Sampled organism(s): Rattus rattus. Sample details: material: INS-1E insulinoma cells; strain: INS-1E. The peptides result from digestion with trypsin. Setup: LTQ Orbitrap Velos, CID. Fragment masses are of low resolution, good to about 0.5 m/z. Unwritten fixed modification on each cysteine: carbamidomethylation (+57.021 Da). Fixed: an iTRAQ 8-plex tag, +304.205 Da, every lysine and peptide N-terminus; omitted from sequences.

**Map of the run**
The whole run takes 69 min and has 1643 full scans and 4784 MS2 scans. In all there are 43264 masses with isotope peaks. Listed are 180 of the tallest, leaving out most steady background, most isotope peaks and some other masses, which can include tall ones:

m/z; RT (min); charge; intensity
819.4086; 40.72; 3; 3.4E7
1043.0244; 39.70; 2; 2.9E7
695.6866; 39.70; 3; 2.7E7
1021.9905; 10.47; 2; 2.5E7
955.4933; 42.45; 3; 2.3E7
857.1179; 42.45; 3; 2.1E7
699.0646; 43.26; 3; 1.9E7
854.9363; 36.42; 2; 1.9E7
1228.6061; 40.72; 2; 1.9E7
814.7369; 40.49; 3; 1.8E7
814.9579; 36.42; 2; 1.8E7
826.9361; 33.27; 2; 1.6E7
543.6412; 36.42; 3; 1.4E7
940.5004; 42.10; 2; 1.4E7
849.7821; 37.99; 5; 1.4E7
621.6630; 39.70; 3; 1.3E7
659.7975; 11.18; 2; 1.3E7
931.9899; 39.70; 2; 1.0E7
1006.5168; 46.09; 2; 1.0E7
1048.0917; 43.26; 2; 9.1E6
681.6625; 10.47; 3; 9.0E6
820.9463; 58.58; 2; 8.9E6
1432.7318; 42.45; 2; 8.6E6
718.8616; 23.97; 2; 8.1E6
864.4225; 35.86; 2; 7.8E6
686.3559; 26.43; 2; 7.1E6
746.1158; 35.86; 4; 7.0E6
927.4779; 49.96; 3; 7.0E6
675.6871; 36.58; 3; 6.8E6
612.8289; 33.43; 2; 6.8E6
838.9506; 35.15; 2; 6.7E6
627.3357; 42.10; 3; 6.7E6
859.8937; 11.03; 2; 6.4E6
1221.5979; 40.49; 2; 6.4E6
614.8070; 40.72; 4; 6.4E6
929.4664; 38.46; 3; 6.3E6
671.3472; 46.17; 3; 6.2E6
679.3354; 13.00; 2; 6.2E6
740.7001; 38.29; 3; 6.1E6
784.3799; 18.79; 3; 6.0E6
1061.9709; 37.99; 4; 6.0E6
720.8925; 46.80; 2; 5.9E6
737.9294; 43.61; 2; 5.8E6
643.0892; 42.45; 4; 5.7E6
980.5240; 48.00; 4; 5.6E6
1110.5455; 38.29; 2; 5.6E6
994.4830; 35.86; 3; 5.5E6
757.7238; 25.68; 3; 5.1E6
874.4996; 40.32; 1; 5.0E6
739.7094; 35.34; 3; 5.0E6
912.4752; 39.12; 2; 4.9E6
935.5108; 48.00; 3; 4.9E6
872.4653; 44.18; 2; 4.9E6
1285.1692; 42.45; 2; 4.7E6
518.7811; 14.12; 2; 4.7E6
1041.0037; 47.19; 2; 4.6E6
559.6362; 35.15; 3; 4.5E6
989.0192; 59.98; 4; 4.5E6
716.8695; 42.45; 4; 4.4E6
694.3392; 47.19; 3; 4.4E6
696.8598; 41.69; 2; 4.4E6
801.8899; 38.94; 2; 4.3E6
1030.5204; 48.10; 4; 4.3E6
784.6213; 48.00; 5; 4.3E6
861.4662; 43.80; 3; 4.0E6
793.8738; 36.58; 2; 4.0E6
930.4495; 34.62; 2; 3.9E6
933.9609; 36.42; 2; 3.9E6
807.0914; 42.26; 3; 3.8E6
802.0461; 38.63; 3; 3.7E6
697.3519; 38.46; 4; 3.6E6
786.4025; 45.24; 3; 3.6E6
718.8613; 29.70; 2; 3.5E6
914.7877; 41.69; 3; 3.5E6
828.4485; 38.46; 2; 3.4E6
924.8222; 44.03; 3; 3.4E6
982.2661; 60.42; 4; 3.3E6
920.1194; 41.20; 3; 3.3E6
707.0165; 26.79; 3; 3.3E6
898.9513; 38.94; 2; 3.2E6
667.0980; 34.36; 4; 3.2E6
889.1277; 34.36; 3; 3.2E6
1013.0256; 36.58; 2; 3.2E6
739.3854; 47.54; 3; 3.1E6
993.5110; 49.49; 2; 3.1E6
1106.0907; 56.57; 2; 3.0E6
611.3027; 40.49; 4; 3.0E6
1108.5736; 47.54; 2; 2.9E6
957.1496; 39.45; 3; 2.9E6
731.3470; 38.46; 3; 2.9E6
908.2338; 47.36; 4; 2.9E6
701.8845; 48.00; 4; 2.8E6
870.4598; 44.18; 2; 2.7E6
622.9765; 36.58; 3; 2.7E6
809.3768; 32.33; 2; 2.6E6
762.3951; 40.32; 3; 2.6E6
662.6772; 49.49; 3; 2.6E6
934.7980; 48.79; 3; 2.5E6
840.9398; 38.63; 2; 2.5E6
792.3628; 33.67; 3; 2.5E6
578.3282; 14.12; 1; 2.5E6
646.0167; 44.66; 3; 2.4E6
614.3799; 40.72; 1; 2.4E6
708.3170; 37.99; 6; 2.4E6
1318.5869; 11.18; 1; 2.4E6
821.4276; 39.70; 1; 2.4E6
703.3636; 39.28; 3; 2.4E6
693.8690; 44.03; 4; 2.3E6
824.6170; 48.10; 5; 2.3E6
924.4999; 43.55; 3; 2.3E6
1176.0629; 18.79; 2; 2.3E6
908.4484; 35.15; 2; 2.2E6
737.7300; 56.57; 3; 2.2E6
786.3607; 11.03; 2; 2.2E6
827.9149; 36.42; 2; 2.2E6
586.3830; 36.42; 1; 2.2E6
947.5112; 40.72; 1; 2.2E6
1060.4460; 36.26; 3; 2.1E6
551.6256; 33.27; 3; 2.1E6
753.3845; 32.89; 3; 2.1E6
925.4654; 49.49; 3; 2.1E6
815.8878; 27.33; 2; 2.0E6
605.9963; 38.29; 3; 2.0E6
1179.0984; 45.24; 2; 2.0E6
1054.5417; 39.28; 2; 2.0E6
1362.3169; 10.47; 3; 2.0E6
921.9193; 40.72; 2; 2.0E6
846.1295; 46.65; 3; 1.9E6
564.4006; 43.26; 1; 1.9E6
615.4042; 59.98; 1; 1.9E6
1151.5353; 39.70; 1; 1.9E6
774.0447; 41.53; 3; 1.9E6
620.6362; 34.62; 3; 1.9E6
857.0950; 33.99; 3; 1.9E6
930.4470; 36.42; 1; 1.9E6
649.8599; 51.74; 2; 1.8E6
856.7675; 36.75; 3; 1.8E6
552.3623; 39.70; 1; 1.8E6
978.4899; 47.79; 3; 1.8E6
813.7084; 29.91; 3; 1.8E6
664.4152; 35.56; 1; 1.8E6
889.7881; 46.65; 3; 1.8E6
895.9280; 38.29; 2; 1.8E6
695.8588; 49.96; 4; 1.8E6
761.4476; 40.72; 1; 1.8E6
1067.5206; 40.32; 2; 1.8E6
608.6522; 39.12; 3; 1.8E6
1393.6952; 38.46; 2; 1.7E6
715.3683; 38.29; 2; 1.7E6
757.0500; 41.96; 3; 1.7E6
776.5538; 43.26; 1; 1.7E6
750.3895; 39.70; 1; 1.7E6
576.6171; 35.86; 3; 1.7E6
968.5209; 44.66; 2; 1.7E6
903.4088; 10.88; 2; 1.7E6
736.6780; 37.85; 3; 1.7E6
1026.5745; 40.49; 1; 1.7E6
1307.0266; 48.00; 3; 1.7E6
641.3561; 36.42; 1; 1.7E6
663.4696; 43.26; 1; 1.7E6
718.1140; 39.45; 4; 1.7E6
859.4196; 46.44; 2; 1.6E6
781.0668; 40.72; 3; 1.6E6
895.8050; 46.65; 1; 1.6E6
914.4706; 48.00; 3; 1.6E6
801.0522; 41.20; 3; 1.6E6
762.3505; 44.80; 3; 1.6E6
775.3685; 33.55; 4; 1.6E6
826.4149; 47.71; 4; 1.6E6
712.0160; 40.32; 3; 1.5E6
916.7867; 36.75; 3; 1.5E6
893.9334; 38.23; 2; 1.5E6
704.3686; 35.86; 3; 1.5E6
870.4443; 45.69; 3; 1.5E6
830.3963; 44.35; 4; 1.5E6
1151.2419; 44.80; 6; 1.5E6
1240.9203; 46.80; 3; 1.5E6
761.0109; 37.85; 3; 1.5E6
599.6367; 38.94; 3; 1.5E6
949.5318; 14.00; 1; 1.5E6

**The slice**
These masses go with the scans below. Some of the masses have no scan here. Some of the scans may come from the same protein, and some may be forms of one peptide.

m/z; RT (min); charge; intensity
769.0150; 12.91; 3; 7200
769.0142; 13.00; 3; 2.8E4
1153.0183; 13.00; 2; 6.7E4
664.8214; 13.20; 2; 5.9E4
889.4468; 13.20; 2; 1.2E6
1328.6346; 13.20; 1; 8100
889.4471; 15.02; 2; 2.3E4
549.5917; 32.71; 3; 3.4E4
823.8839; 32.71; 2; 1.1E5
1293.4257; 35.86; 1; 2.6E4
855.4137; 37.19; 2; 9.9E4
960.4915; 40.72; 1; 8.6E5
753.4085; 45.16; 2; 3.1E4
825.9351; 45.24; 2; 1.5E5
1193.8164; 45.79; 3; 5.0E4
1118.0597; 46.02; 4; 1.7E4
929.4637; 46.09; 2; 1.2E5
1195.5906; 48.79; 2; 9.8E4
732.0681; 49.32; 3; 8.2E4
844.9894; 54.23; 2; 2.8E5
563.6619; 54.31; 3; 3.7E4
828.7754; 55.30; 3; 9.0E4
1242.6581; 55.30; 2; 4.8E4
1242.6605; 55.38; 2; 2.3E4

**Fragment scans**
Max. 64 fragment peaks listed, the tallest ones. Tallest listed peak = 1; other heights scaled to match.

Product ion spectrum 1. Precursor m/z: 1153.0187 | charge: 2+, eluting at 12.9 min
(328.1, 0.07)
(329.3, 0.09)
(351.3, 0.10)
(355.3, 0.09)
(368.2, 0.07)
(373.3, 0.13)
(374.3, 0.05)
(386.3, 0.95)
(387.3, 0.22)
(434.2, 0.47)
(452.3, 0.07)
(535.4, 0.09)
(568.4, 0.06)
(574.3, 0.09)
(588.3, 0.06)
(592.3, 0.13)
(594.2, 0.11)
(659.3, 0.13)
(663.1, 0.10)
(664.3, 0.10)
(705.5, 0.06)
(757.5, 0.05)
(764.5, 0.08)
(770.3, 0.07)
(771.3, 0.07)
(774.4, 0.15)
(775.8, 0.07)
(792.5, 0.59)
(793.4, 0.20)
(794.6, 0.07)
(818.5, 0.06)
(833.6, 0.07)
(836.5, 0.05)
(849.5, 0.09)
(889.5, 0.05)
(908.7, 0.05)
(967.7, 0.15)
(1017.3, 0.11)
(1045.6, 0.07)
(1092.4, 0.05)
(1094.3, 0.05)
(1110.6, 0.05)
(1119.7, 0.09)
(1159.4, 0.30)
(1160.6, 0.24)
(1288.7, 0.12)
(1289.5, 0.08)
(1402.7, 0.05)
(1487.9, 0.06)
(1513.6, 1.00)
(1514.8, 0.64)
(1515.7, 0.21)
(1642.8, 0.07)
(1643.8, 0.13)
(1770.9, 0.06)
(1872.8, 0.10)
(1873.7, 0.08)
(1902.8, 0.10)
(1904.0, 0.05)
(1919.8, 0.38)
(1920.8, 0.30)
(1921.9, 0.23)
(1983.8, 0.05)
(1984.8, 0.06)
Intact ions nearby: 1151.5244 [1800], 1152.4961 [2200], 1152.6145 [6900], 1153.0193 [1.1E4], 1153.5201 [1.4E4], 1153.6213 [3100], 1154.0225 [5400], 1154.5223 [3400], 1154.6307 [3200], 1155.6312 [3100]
Assignment: ETGAEPQEPGGCEASDGPGR
Reliability: confident, 99%
Close rivals: n/a
Source protein: RCG44159 (Fam8a1, A6J712, Rattus norvegicus)
Fragment ions: 329.3 (y3); 368.2 (y4-18); 386.3 (y4); 387.3 (y4 13C); 434.2 (b1); 535.4 (b2); 574.3 (b3-18); 588.3 (y6); 592.3 (b3); 659.3 (y7); 757.5 (y15(2+)); 764.5 (a5); 770.3 (y8-18); 774.4 (b5-18); 792.5 (b5); 793.4 (b5 13C); 889.5 (b6); 1017.3 (b7); 1159.4 (y12); 1160.6 (y12 13C); 1513.6 (y15); 1514.8 (y15 13C); 1642.8 (y16); 1770.9 (y18); 1902.8 (b16-17); 1919.8 (b16); 1920.8 (b16 13C)

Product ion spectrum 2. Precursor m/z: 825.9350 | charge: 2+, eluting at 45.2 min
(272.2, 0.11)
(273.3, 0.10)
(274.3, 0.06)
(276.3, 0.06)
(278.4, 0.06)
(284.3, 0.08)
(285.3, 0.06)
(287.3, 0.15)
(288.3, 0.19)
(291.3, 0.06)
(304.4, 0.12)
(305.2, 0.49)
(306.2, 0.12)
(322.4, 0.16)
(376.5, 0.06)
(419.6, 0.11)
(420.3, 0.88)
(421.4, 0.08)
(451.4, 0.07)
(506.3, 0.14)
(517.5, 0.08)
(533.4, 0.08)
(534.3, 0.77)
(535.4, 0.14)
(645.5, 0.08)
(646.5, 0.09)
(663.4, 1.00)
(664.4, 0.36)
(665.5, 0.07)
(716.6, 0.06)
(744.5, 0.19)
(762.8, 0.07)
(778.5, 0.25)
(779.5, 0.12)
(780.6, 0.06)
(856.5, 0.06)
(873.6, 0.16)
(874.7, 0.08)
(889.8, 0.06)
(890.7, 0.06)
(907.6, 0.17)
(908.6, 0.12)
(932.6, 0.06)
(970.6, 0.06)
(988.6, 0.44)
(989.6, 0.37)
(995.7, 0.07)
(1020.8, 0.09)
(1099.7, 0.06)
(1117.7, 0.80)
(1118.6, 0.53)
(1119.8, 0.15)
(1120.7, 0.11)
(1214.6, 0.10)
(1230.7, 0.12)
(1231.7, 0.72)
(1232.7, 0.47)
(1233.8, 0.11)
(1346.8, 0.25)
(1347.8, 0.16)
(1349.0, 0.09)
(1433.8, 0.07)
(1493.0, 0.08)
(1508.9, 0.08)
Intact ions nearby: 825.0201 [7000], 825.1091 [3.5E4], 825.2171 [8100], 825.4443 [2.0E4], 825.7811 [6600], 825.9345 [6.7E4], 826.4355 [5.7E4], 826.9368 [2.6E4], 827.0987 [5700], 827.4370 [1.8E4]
Assignment: DNPIEDELVFR
Reliability: confident, 99%
Close rivals: n/a
Source protein: RING-type E3 ubiquitin transferase (Trim3, G3V8D6, Rattus norvegicus)
Fragment ions: 304.4 (y2-18); 305.2 (y2-17); 322.4 (y2); 420.3 (b1); 421.4 (y3); 506.3 (a2); 534.3 (b2 or y4); 645.5 (y5-18); 646.5 (y5-17); 663.4 (y5); 664.4 (y5 13C); 716.6 (a4); 744.5 (b4); 778.5 (y6); 779.5 (y6 13C); 856.5 (b5-17); 873.6 (b5); 874.7 (b5 13C); 907.6 (y7); 908.6 (y7 13C); 970.6 (b6-18); 988.6 (b6); 1020.8 (y8); 1117.7 (y9); 1118.6 (y9 13C); 1214.6 (y10-17); 1230.7 (b8); 1231.7 (y10); 1232.7 (y10 13C)

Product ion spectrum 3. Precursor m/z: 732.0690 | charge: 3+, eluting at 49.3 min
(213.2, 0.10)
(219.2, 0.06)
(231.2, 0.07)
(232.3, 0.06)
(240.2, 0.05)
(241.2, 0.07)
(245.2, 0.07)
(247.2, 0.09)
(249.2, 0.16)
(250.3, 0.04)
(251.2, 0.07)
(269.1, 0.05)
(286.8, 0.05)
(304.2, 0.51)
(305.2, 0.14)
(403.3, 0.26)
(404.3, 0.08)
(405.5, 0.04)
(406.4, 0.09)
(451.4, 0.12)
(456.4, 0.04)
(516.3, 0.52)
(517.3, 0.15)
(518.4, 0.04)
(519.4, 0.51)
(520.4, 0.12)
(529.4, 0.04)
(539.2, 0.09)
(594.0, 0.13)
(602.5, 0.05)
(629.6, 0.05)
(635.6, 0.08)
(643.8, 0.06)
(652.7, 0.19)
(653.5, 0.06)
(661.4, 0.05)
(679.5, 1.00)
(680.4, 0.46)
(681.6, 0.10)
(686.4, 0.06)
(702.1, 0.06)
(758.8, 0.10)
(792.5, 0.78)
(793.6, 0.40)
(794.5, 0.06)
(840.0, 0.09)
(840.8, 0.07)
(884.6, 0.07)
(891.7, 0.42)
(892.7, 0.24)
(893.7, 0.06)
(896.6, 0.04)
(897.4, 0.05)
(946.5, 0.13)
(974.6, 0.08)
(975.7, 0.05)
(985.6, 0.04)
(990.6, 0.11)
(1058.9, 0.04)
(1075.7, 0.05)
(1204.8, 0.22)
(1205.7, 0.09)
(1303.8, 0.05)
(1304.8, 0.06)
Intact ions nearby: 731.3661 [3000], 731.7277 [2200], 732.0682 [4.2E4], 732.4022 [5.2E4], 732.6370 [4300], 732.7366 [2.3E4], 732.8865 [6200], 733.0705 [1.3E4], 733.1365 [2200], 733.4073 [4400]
Assignment: TLPDDQTEVVIYIVER
Reliability: confident, 99%
Close rivals: n/a
Source protein: Nuclear pore complex protein Nup54 (Nup54, P70582, Rattus norvegicus)
Fragment ions: 304.2 (y2); 403.3 (y3); 404.3 (y3 13C); 406.4 (b1); 516.3 (y4); 517.3 (y4 13C); 519.4 (b2); 520.4 (b2 13C); 594.0 (b8-18(2+)); 652.7 (b9(2+)); 661.4 (y5-18); 679.5 (y5); 680.4 (y5 13C); 702.1 (b10(2+)); 758.8 (b11(2+)); 792.5 (y6); 793.6 (y6 13C); 840.0 (b12(2+)); 891.7 (y7); 892.7 (y7 13C); 896.6 (b13(2+)); 946.5 (b14(2+) or a6); 974.6 (b6); 975.7 (b6 13C); 990.6 (y8); 1075.7 (b7); 1204.8 (b8); 1205.7 (b8 13C); 1303.8 (b9)

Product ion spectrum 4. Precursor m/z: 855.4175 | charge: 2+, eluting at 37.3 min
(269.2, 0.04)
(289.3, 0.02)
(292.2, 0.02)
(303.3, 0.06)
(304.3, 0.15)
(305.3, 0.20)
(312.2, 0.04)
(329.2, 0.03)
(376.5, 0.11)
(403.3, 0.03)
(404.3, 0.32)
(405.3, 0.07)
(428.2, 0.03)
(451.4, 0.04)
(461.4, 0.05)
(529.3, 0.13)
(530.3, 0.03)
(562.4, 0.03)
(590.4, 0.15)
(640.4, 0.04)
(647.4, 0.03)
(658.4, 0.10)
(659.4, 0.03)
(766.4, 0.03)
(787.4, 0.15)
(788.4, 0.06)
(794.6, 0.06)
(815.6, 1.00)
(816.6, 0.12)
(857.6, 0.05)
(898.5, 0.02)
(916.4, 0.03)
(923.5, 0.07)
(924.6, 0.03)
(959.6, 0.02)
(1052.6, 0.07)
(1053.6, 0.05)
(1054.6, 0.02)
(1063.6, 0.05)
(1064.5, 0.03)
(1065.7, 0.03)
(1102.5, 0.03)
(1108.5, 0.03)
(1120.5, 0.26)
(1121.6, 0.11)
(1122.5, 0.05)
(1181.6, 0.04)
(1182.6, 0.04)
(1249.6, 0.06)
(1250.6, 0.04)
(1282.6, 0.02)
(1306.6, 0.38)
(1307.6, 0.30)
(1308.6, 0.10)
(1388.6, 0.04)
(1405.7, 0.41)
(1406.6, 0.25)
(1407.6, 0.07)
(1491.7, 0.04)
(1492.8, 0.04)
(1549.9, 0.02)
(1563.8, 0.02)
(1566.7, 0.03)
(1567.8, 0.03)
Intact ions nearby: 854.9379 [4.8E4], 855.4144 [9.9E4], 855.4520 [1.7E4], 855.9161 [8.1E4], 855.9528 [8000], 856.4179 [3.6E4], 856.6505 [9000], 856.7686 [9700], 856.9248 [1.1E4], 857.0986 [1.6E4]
Assignment: VGEGFEEETVD(-18.01)GR
Reliability: probable, 85%
Close rivals: n/a
Source protein: Cellular retinoic acid-binding protein 1 (Crabp1, P62966, Rattus norvegicus)
Fragment ions: 312.2 (y3-17); 329.2 (y3); 376.5 (a1); 404.3 (b1); 405.3 (b1 13C); 428.2 (y4); 461.4 (b2); 529.3 (y5); 530.3 (y5 13C); 562.4 (a3); 590.4 (b3); 640.4 (y6-18); 647.4 (b4); 658.4 (y6); 659.4 (y6 13C); 766.4 (a5); 787.4 (y7); 788.4 (y7 13C); 794.6 (b5); 898.5 (y8-18); 916.4 (y8); 923.5 (b6); 924.6 (b6 13C); 1052.6 (b7); 1053.6 (b7 13C); 1063.6 (y9); 1064.5 (y9 13C); 1102.5 (y10-18); 1120.5 (y10); 1121.6 (y10 13C); 1181.6 (b8); 1249.6 (y11); 1250.6 (y11 13C); 1282.6 (b9); 1306.6 (y12); 1307.6 (y12 13C)

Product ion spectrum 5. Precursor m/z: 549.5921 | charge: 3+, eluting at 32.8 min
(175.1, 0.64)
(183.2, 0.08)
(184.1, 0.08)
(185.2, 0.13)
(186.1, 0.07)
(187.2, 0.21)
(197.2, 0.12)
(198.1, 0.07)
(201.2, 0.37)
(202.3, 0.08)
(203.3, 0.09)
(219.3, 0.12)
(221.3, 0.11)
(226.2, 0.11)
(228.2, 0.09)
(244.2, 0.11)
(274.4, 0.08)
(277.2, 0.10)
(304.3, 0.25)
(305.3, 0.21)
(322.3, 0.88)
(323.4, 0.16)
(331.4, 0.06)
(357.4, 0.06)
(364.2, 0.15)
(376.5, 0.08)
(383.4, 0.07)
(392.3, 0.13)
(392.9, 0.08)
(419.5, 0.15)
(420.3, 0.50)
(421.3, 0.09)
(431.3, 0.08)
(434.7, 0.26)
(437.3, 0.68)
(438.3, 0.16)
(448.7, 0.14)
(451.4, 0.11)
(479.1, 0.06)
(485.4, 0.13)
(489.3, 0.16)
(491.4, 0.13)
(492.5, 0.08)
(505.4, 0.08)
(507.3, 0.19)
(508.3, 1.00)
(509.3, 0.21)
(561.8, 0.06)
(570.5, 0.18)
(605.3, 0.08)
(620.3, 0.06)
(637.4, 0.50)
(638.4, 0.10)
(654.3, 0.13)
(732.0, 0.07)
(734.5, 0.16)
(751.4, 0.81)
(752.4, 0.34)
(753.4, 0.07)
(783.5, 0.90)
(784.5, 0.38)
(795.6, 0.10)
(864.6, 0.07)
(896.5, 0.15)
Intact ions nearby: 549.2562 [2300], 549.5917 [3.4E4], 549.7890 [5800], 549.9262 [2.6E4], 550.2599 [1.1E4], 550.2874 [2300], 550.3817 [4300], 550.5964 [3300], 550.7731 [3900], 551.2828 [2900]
Assignment: DSM(+15.99)EINEADFR
Reliability: confident, 99%
Close rivals: n/a
Source protein: ARFGEF family member 3 (Arfgef3, A0A8I5ZMK5, Rattus norvegicus)
Fragment ions: 175.1 (y1); 219.3 (y3(2+)); 304.3 (y2-18); 322.3 (y2); 376.5 (y6(2+)); 392.3 (a1 or b4(2+)); 420.3 (b1); 421.3 (b1 13C); 437.3 (y3); 438.3 (y3 13C); 448.7 (b5(2+)); 489.3 (b2-18); 507.3 (b2); 508.3 (y4); 509.3 (y4 13C); 570.5 (b7(2+)); 620.3 (y5-17); 637.4 (y5); 638.4 (y5 13C); 654.3 (b3); 751.4 (y6); 752.4 (y6 13C); 783.5 (b4); 784.5 (b4 13C); 864.6 (y7); 896.5 (b5)

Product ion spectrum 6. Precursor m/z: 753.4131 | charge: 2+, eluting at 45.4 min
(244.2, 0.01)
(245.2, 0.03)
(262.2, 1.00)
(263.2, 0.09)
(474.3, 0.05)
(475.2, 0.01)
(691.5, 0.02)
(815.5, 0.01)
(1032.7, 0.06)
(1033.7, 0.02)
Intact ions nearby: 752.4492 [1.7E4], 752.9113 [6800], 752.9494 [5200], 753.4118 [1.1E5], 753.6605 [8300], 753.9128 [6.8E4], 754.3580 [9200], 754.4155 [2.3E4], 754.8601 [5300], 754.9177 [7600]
Assignment: SLADILDPDSR
Reliability: probable, 90%
Close rivals: n/a
Source protein: Shroom family member 3 (Shroom3, A0ABK0LXV9, Rattus norvegicus)
Fragment ions: 244.2 (y2-18); 245.2 (y2-17); 262.2 (y2); 474.3 (y4); 475.2 (y4 13C); 691.5 (b4); 815.5 (y7); 1032.7 (b7); 1033.7 (b7 13C)

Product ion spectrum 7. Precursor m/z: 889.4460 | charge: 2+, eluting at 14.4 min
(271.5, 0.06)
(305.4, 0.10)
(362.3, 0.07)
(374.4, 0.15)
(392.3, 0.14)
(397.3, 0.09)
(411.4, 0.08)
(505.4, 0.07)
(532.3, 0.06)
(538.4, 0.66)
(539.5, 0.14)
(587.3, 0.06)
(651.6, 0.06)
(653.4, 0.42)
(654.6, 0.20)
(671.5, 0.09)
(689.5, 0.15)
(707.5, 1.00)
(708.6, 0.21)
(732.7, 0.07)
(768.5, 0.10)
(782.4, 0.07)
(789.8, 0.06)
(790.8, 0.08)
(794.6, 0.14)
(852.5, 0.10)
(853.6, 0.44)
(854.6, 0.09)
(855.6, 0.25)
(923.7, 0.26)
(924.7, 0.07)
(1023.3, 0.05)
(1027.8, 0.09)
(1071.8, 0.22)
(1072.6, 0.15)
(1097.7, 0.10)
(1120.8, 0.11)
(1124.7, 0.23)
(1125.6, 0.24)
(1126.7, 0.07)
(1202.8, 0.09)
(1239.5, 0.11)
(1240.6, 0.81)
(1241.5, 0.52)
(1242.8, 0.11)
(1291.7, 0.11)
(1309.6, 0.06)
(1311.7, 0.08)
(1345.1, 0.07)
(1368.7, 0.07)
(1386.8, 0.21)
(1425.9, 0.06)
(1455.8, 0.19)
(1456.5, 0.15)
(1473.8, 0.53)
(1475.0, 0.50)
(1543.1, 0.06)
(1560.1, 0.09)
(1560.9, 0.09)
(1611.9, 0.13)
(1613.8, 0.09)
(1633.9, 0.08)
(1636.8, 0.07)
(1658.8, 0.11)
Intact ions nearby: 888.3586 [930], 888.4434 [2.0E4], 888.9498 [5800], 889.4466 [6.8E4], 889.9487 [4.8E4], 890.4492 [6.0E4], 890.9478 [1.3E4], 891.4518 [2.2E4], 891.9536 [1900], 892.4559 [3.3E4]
Assignment: SLSDSESDDSK
Reliability: confident, 99%
Close rivals: n/a
Source protein: Chromobox 3 (Cbx3, Q5RJK5, Rattus norvegicus)
Fragment ions: 392.3 (b1); 505.4 (b2); 538.4 (y2); 539.5 (y2 13C); 653.4 (y3); 654.6 (y3 13C); 689.5 (b4-18); 707.5 (b4); 708.6 (b4 13C); 768.5 (y4); 794.6 (b5); 855.6 (y5); 923.7 (b6); 924.7 (b6 13C); 1071.8 (y7); 1097.7 (a8); 1125.6 (b8); 1126.7 (b8 13C); 1240.6 (b9); 1241.5 (b9 13C); 1309.6 (b10-18); 1368.7 (y10-18); 1386.8 (y10)

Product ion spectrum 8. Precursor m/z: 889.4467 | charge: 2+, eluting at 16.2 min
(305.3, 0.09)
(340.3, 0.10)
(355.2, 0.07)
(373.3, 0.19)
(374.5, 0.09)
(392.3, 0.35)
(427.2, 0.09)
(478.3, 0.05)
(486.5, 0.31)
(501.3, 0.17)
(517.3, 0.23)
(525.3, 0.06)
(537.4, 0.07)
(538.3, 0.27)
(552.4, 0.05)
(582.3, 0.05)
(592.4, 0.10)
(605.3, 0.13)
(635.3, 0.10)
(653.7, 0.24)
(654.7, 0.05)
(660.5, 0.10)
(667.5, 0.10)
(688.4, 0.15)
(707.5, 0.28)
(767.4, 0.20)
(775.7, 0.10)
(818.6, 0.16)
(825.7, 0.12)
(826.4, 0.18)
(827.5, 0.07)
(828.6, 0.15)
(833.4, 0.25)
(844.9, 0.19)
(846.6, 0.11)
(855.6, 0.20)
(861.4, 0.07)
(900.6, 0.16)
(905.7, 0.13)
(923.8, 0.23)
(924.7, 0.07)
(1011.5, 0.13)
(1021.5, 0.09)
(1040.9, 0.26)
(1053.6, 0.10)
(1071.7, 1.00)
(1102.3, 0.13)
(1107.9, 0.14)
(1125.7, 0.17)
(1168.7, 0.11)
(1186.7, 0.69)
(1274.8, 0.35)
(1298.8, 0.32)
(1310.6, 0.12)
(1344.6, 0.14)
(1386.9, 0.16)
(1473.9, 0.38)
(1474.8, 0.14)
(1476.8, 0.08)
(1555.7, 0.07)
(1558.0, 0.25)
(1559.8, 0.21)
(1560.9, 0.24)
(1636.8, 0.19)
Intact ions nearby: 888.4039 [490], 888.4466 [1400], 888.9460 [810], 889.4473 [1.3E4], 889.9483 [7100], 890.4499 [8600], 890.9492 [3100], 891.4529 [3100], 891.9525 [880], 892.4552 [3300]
Same precursor as scan 7, but 2 min later. Shared peaks include that scan's b1, b4, b6, b8, y3, y5, y7 and y10.
Assignment: SLSDSESDDSK
Reliability: confident, 98%
Close rivals: n/a
Source protein: Chromobox 3 (Cbx3, Q5RJK5, Rattus norvegicus)
Fragment ions: 392.3 (b1); 592.4 (b3); 653.7 (y3); 654.7 (y3 13C); 707.5 (b4); 855.6 (y5); 923.8 (b6); 924.7 (b6 13C); 1053.6 (y7-18); 1071.7 (y7); 1125.7 (b8); 1168.7 (y8-18); 1186.7 (y8); 1386.9 (y10)

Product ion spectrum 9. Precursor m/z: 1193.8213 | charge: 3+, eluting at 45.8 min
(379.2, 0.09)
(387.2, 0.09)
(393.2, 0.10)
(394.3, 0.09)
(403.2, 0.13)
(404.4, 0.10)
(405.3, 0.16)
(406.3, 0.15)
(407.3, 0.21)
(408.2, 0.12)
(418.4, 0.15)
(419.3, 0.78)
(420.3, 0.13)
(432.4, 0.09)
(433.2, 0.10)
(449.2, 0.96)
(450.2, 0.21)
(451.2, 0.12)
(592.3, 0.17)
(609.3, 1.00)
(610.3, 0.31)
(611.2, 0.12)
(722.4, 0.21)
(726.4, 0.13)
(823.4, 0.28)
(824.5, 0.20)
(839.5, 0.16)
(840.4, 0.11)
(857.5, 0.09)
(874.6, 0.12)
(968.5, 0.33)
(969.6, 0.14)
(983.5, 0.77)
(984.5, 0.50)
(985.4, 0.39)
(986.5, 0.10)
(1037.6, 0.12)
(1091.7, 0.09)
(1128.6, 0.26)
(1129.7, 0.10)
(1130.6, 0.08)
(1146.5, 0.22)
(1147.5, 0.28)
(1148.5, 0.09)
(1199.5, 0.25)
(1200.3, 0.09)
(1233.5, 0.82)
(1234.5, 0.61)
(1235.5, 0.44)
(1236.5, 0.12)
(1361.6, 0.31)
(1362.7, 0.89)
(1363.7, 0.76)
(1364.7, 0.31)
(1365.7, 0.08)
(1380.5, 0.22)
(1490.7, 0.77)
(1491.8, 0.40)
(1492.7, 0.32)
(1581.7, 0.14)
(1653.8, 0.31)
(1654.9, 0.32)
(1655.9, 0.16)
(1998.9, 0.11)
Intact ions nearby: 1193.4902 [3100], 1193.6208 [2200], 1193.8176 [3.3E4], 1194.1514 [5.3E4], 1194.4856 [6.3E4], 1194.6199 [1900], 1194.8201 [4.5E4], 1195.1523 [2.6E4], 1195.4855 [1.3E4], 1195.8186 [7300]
Assignment: NCFLECAYQYDDDGYQSYCTICCGGR
Reliability: confident, 99%
Close rivals: n/a
Source protein: DNA (cytosine-5)-methyltransferase 3A (Dnmt3a, Q1LZ53, Rattus norvegicus)
Fragment ions: 419.3 (b1); 420.3 (b1 13C); 449.2 (y4); 450.2 (y4 13C); 592.3 (y5-17); 609.3 (y5); 610.3 (y5 13C); 722.4 (y6); 726.4 (b3); 823.4 (y7); 839.5 (b4); 840.4 (b4 13C); 968.5 (b5); 969.6 (b5 13C); 983.5 (y8); 984.5 (y8 13C); 1128.6 (b6); 1129.7 (b6 13C); 1146.5 (y9); 1199.5 (b7); 1233.5 (y10); 1234.5 (y10 13C); 1361.6 (y11); 1362.7 (b8); 1363.7 (b8 13C); 1490.7 (b9); 1491.8 (b9 13C); 1581.7 (y13); 1653.8 (b10); 1654.9 (b10 13C); 1998.9 (b13)

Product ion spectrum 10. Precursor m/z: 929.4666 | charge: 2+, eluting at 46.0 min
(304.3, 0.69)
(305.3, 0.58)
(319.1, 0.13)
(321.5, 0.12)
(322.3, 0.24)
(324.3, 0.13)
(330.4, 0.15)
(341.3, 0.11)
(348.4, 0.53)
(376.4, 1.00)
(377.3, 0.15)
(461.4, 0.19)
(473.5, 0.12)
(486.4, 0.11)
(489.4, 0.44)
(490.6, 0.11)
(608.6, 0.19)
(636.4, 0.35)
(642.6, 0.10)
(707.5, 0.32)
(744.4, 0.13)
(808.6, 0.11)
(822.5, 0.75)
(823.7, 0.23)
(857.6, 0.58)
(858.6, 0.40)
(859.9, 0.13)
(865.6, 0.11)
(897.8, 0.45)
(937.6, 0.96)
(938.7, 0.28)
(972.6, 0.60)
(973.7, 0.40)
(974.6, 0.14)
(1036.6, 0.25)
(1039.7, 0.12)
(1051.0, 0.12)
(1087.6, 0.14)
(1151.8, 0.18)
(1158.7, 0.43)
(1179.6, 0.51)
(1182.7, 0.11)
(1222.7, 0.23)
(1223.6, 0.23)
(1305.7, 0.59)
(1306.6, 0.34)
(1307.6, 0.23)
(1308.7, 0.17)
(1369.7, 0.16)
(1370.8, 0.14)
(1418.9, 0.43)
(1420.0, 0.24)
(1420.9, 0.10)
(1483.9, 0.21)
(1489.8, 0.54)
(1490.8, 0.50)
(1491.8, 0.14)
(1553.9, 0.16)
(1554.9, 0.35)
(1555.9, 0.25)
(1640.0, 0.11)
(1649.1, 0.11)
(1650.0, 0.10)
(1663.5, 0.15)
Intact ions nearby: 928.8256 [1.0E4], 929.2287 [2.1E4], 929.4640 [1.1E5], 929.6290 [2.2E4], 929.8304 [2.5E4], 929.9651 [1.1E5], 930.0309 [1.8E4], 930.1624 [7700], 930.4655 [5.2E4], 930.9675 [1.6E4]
Assignment: ALFADDIEEM(+15.99)VER
Reliability: confident, 99%
Close rivals: n/a
Source protein: Zinc phosphodiesterase ELAC protein 2 (Elac2, Q8CGS5, Rattus norvegicus)
Fragment ions: 304.3 (y2); 348.4 (a1); 376.4 (b1); 377.3 (b1 13C); 461.4 (a2 or y7(2+)); 489.4 (b2); 608.6 (a3); 636.4 (b3); 707.5 (b4); 808.6 (y6); 822.5 (b5); 823.7 (b5 13C); 937.6 (b6); 938.7 (b6 13C); 1036.6 (y8); 1179.6 (b8); 1222.7 (y10); 1369.7 (y11); 1370.8 (y11 13C); 1554.9 (b11); 1555.9 (b11 13C)

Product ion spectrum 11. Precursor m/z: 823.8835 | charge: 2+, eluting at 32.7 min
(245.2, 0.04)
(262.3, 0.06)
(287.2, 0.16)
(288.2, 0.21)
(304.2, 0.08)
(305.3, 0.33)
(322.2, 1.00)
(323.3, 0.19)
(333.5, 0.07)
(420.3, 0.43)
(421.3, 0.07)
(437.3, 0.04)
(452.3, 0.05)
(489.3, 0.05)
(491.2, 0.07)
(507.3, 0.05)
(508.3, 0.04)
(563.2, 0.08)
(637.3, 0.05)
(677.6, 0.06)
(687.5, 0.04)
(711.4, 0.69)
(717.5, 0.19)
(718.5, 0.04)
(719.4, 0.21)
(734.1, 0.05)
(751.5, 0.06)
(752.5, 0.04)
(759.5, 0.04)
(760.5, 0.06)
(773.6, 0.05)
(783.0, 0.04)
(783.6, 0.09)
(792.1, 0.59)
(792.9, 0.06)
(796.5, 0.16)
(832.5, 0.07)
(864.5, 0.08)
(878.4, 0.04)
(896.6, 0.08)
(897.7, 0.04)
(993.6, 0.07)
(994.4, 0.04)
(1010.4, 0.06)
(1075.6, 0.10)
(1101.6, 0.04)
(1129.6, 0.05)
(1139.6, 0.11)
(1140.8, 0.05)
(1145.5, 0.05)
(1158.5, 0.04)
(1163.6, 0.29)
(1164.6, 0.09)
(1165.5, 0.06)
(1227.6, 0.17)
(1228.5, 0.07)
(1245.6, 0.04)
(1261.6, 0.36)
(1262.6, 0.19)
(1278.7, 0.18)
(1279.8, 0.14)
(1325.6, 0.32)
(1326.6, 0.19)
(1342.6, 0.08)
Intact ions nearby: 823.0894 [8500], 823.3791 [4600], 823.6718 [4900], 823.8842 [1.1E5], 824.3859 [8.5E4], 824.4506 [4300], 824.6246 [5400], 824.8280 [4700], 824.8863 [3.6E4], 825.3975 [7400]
Same neutral mass as scan 5, in a different charge state and at about the same time. Shared peaks include scan 5's b4, b5, y2, y3, y4, y5, y6 and y7.
Assignment: DSM(+15.99)EINEADFR
Reliability: confident, 99%
Close rivals: n/a
Source protein: ARFGEF family member 3 (Arfgef3, A0A8I5ZMK5, Rattus norvegicus)
Fragment ions: 304.2 (y2-18); 305.3 (y2-17); 322.2 (y2); 420.3 (b1); 421.3 (b1 13C); 437.3 (y3); 489.3 (b2-18); 491.2 (y4-17); 507.3 (b2); 508.3 (y4); 637.3 (y5); 751.5 (y6); 783.6 (b4); 864.5 (y7); 878.4 (b5-18); 896.6 (b5); 897.7 (b5 13C); 1010.4 (b6); 1139.6 (b7); 1227.6 (y10); 1228.5 (y10 13C); 1325.6 (b9); 1326.6 (b9 13C)

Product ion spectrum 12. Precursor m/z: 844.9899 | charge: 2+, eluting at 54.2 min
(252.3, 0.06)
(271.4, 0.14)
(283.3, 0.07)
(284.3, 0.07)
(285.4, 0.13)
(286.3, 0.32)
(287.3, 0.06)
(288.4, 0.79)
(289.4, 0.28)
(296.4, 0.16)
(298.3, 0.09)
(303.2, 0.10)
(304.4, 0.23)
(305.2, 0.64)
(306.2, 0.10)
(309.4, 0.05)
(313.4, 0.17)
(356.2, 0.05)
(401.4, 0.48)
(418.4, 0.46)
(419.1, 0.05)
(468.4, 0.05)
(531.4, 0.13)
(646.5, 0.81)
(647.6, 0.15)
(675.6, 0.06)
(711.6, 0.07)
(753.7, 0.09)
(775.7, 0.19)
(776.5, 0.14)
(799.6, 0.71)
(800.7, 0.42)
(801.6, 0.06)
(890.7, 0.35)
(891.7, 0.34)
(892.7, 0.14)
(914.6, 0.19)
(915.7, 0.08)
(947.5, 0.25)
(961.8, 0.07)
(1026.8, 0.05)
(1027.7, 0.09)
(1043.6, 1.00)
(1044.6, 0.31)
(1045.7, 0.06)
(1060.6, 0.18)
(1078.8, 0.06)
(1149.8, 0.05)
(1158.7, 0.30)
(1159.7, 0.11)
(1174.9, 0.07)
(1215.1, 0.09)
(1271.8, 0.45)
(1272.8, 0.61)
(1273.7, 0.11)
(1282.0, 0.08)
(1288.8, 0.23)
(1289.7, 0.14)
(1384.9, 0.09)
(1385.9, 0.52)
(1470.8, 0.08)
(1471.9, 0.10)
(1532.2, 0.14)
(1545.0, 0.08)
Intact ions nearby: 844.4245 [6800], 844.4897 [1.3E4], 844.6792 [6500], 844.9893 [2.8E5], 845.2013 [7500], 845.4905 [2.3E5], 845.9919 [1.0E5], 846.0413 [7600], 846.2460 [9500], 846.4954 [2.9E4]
Assignment: ILDEDGLLDLIR
Reliability: confident, 99%
Close rivals: n/a
Source protein: Replication factor C subunit 1 (Rfc1, A6JDF1, Rattus norvegicus)
Fragment ions: 288.4 (y2); 401.4 (y3); 418.4 (b1); 531.4 (b2); 646.5 (b3); 647.6 (b3 13C); 775.7 (b4); 799.6 (y7); 800.7 (y7 13C); 890.7 (b5); 914.6 (y8); 915.7 (y8 13C); 947.5 (b6); 1043.6 (y9); 1044.6 (y9 13C); 1060.6 (b7); 1158.7 (y10); 1159.7 (y10 13C); 1271.8 (y11); 1288.8 (b9); 1289.7 (b9 13C)

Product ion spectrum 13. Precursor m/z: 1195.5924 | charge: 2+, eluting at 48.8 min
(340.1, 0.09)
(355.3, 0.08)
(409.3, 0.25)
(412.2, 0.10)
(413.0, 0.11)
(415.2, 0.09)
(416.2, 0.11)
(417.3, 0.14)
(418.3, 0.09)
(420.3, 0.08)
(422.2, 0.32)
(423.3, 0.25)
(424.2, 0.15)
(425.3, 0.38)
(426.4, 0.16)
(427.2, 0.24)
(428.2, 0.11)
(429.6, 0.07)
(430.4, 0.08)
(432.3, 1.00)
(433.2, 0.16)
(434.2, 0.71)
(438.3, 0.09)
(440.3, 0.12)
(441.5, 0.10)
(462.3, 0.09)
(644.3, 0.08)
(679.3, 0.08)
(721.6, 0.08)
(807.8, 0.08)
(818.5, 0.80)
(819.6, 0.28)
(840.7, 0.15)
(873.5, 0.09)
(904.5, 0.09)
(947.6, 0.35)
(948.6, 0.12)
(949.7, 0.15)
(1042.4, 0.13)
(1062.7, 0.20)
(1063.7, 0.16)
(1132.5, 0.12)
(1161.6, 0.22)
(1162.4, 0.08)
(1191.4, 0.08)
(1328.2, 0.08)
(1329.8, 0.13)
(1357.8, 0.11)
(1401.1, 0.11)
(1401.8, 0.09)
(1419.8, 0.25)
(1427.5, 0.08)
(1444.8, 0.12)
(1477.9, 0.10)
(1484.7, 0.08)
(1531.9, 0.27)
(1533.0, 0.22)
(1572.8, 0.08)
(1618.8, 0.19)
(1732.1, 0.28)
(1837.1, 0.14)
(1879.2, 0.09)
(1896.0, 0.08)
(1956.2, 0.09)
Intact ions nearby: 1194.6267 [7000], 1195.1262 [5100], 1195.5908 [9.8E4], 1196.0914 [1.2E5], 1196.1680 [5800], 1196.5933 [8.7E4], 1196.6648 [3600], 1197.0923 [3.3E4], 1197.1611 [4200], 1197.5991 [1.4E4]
Assignment: unassigned

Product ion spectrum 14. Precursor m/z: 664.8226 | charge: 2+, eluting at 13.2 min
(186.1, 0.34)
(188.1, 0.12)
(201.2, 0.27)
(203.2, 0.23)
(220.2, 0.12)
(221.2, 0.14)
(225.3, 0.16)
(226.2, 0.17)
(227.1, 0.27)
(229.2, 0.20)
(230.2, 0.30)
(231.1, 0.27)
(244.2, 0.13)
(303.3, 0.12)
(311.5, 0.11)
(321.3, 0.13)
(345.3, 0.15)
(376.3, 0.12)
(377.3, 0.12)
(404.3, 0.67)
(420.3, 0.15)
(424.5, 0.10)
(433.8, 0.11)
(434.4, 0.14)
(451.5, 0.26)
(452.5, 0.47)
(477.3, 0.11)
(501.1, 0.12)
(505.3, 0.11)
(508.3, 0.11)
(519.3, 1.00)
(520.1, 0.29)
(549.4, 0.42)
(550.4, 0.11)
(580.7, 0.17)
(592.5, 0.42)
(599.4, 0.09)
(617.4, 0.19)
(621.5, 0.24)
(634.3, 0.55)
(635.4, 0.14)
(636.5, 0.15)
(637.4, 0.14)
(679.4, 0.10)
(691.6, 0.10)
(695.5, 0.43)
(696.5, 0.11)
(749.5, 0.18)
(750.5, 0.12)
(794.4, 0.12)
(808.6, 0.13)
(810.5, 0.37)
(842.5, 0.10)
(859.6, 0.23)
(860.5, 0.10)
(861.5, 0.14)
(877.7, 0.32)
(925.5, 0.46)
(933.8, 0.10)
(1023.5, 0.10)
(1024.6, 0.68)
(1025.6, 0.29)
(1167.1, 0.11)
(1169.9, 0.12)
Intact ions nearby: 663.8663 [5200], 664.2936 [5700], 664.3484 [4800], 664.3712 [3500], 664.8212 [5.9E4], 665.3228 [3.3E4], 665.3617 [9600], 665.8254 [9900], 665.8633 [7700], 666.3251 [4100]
Assignment: FQDDDQTR
Reliability: probable, 95%
Close rivals: n/a
Source protein: DnaJ homolog subfamily C member 11 (Dnajc11, A6IUF7, Rattus norvegicus)
Fragment ions: 404.3 (y3); 424.5 (a1); 452.5 (b1); 519.3 (y4); 520.1 (y4 13C); 617.4 (y5-17); 634.3 (y5); 635.4 (y5 13C); 695.5 (b3); 696.5 (b3 13C); 749.5 (y6); 810.5 (b4); 877.7 (y7); 925.5 (b5)

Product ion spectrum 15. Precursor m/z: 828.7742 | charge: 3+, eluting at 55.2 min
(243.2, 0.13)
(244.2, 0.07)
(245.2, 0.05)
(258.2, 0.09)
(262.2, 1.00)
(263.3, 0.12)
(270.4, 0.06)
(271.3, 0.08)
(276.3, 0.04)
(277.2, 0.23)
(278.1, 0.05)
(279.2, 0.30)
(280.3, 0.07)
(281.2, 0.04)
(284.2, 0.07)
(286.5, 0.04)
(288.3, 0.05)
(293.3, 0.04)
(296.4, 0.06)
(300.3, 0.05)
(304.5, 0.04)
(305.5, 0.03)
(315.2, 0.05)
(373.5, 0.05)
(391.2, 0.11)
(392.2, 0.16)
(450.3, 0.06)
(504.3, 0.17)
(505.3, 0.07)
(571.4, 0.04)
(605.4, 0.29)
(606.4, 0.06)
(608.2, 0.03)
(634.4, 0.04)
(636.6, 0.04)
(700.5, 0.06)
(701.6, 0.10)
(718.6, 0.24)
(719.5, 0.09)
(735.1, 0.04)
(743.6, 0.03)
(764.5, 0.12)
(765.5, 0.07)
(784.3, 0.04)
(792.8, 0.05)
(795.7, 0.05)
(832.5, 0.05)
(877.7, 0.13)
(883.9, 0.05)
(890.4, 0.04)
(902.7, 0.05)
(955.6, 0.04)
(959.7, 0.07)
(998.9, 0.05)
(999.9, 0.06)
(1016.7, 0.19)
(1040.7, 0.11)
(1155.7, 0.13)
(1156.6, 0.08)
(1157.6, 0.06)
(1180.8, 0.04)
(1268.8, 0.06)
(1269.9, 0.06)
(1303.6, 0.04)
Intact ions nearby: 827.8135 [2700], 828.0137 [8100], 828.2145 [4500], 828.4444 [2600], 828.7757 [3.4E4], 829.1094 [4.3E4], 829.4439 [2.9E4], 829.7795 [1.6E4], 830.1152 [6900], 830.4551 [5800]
Assignment: SGDTVLYDLEAGGALLTLESR
Reliability: confident, 99%
Close rivals: n/a
Source protein: Striatin 4 (Strn4, A0A8I6AK86, Rattus norvegicus)
Fragment ions: 262.2 (y2); 391.2 (y3); 392.2 (b1); 504.3 (y4); 505.3 (y4 13C); 605.4 (y5); 606.4 (y5 13C); 700.5 (y6-18); 701.6 (y6-17); 718.6 (y6); 719.5 (y6 13C); 735.1 (b11(2+)); 764.5 (b5); 765.5 (b5 13C); 877.7 (b6); 902.7 (y8); 959.7 (y9); 1016.7 (y10); 1040.7 (b7); 1155.7 (b8 or b20(2+)); 1268.8 (b9); 1269.9 (b9 13C)

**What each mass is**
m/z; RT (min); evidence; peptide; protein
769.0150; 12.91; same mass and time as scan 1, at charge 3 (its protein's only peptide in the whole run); ETGAEPQEPGGCEASDGPGR; Fam8a1 (rests on one peptide)
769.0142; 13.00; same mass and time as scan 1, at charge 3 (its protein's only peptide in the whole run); ETGAEPQEPGGCEASDGPGR; Fam8a1 (rests on one peptide)
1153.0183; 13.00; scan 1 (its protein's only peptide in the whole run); ETGAEPQEPGGCEASDGPGR; Fam8a1 (rests on one peptide)
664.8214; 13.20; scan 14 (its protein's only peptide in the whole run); FQDDDQTR; Dnajc11 (rests on one peptide)
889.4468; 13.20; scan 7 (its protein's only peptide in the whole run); SLSDSESDDSK; Cbx3 (rests on one peptide)
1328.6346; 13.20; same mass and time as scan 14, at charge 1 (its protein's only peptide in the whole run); FQDDDQTR; Dnajc11 (rests on one peptide)
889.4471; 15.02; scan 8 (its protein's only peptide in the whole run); SLSDSESDDSK; Cbx3 (rests on one peptide)
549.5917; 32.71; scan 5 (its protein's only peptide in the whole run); DSM(+15.99)EINEADFR; Arfgef3 (rests on one peptide)
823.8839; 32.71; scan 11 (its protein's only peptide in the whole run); DSM(+15.99)EINEADFR; Arfgef3 (rests on one peptide)
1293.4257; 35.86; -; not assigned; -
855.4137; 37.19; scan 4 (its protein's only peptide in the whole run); VGEGFEEETVD(-18.01)GR; Crabp1 (rests on one peptide)
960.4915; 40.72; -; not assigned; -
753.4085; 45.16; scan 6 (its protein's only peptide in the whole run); SLADILDPDSR; Shroom3 (rests on one peptide)
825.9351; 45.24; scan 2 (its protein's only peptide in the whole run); DNPIEDELVFR; Trim3 (rests on one peptide)
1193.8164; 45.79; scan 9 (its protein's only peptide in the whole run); NCFLECAYQYDDDGYQSYCTICCGGR; Dnmt3a (rests on one peptide)
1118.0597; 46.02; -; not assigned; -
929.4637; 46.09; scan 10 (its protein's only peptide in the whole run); ALFADDIEEM(+15.99)VER; Elac2 (rests on one peptide)
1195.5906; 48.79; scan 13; not assigned; -
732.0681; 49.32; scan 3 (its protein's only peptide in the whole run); TLPDDQTEVVIYIVER; Nup54 (rests on one peptide)
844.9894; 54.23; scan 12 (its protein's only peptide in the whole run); ILDEDGLLDLIR; Rfc1 (rests on one peptide)
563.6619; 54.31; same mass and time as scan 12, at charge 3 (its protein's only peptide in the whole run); ILDEDGLLDLIR; Rfc1 (rests on one peptide)
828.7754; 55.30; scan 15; SGDTVLYDLEAGGALLTLESR; Strn4
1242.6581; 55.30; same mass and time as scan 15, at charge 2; SGDTVLYDLEAGGALLTLESR; Strn4
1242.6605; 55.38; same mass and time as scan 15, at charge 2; SGDTVLYDLEAGGALLTLESR; Strn4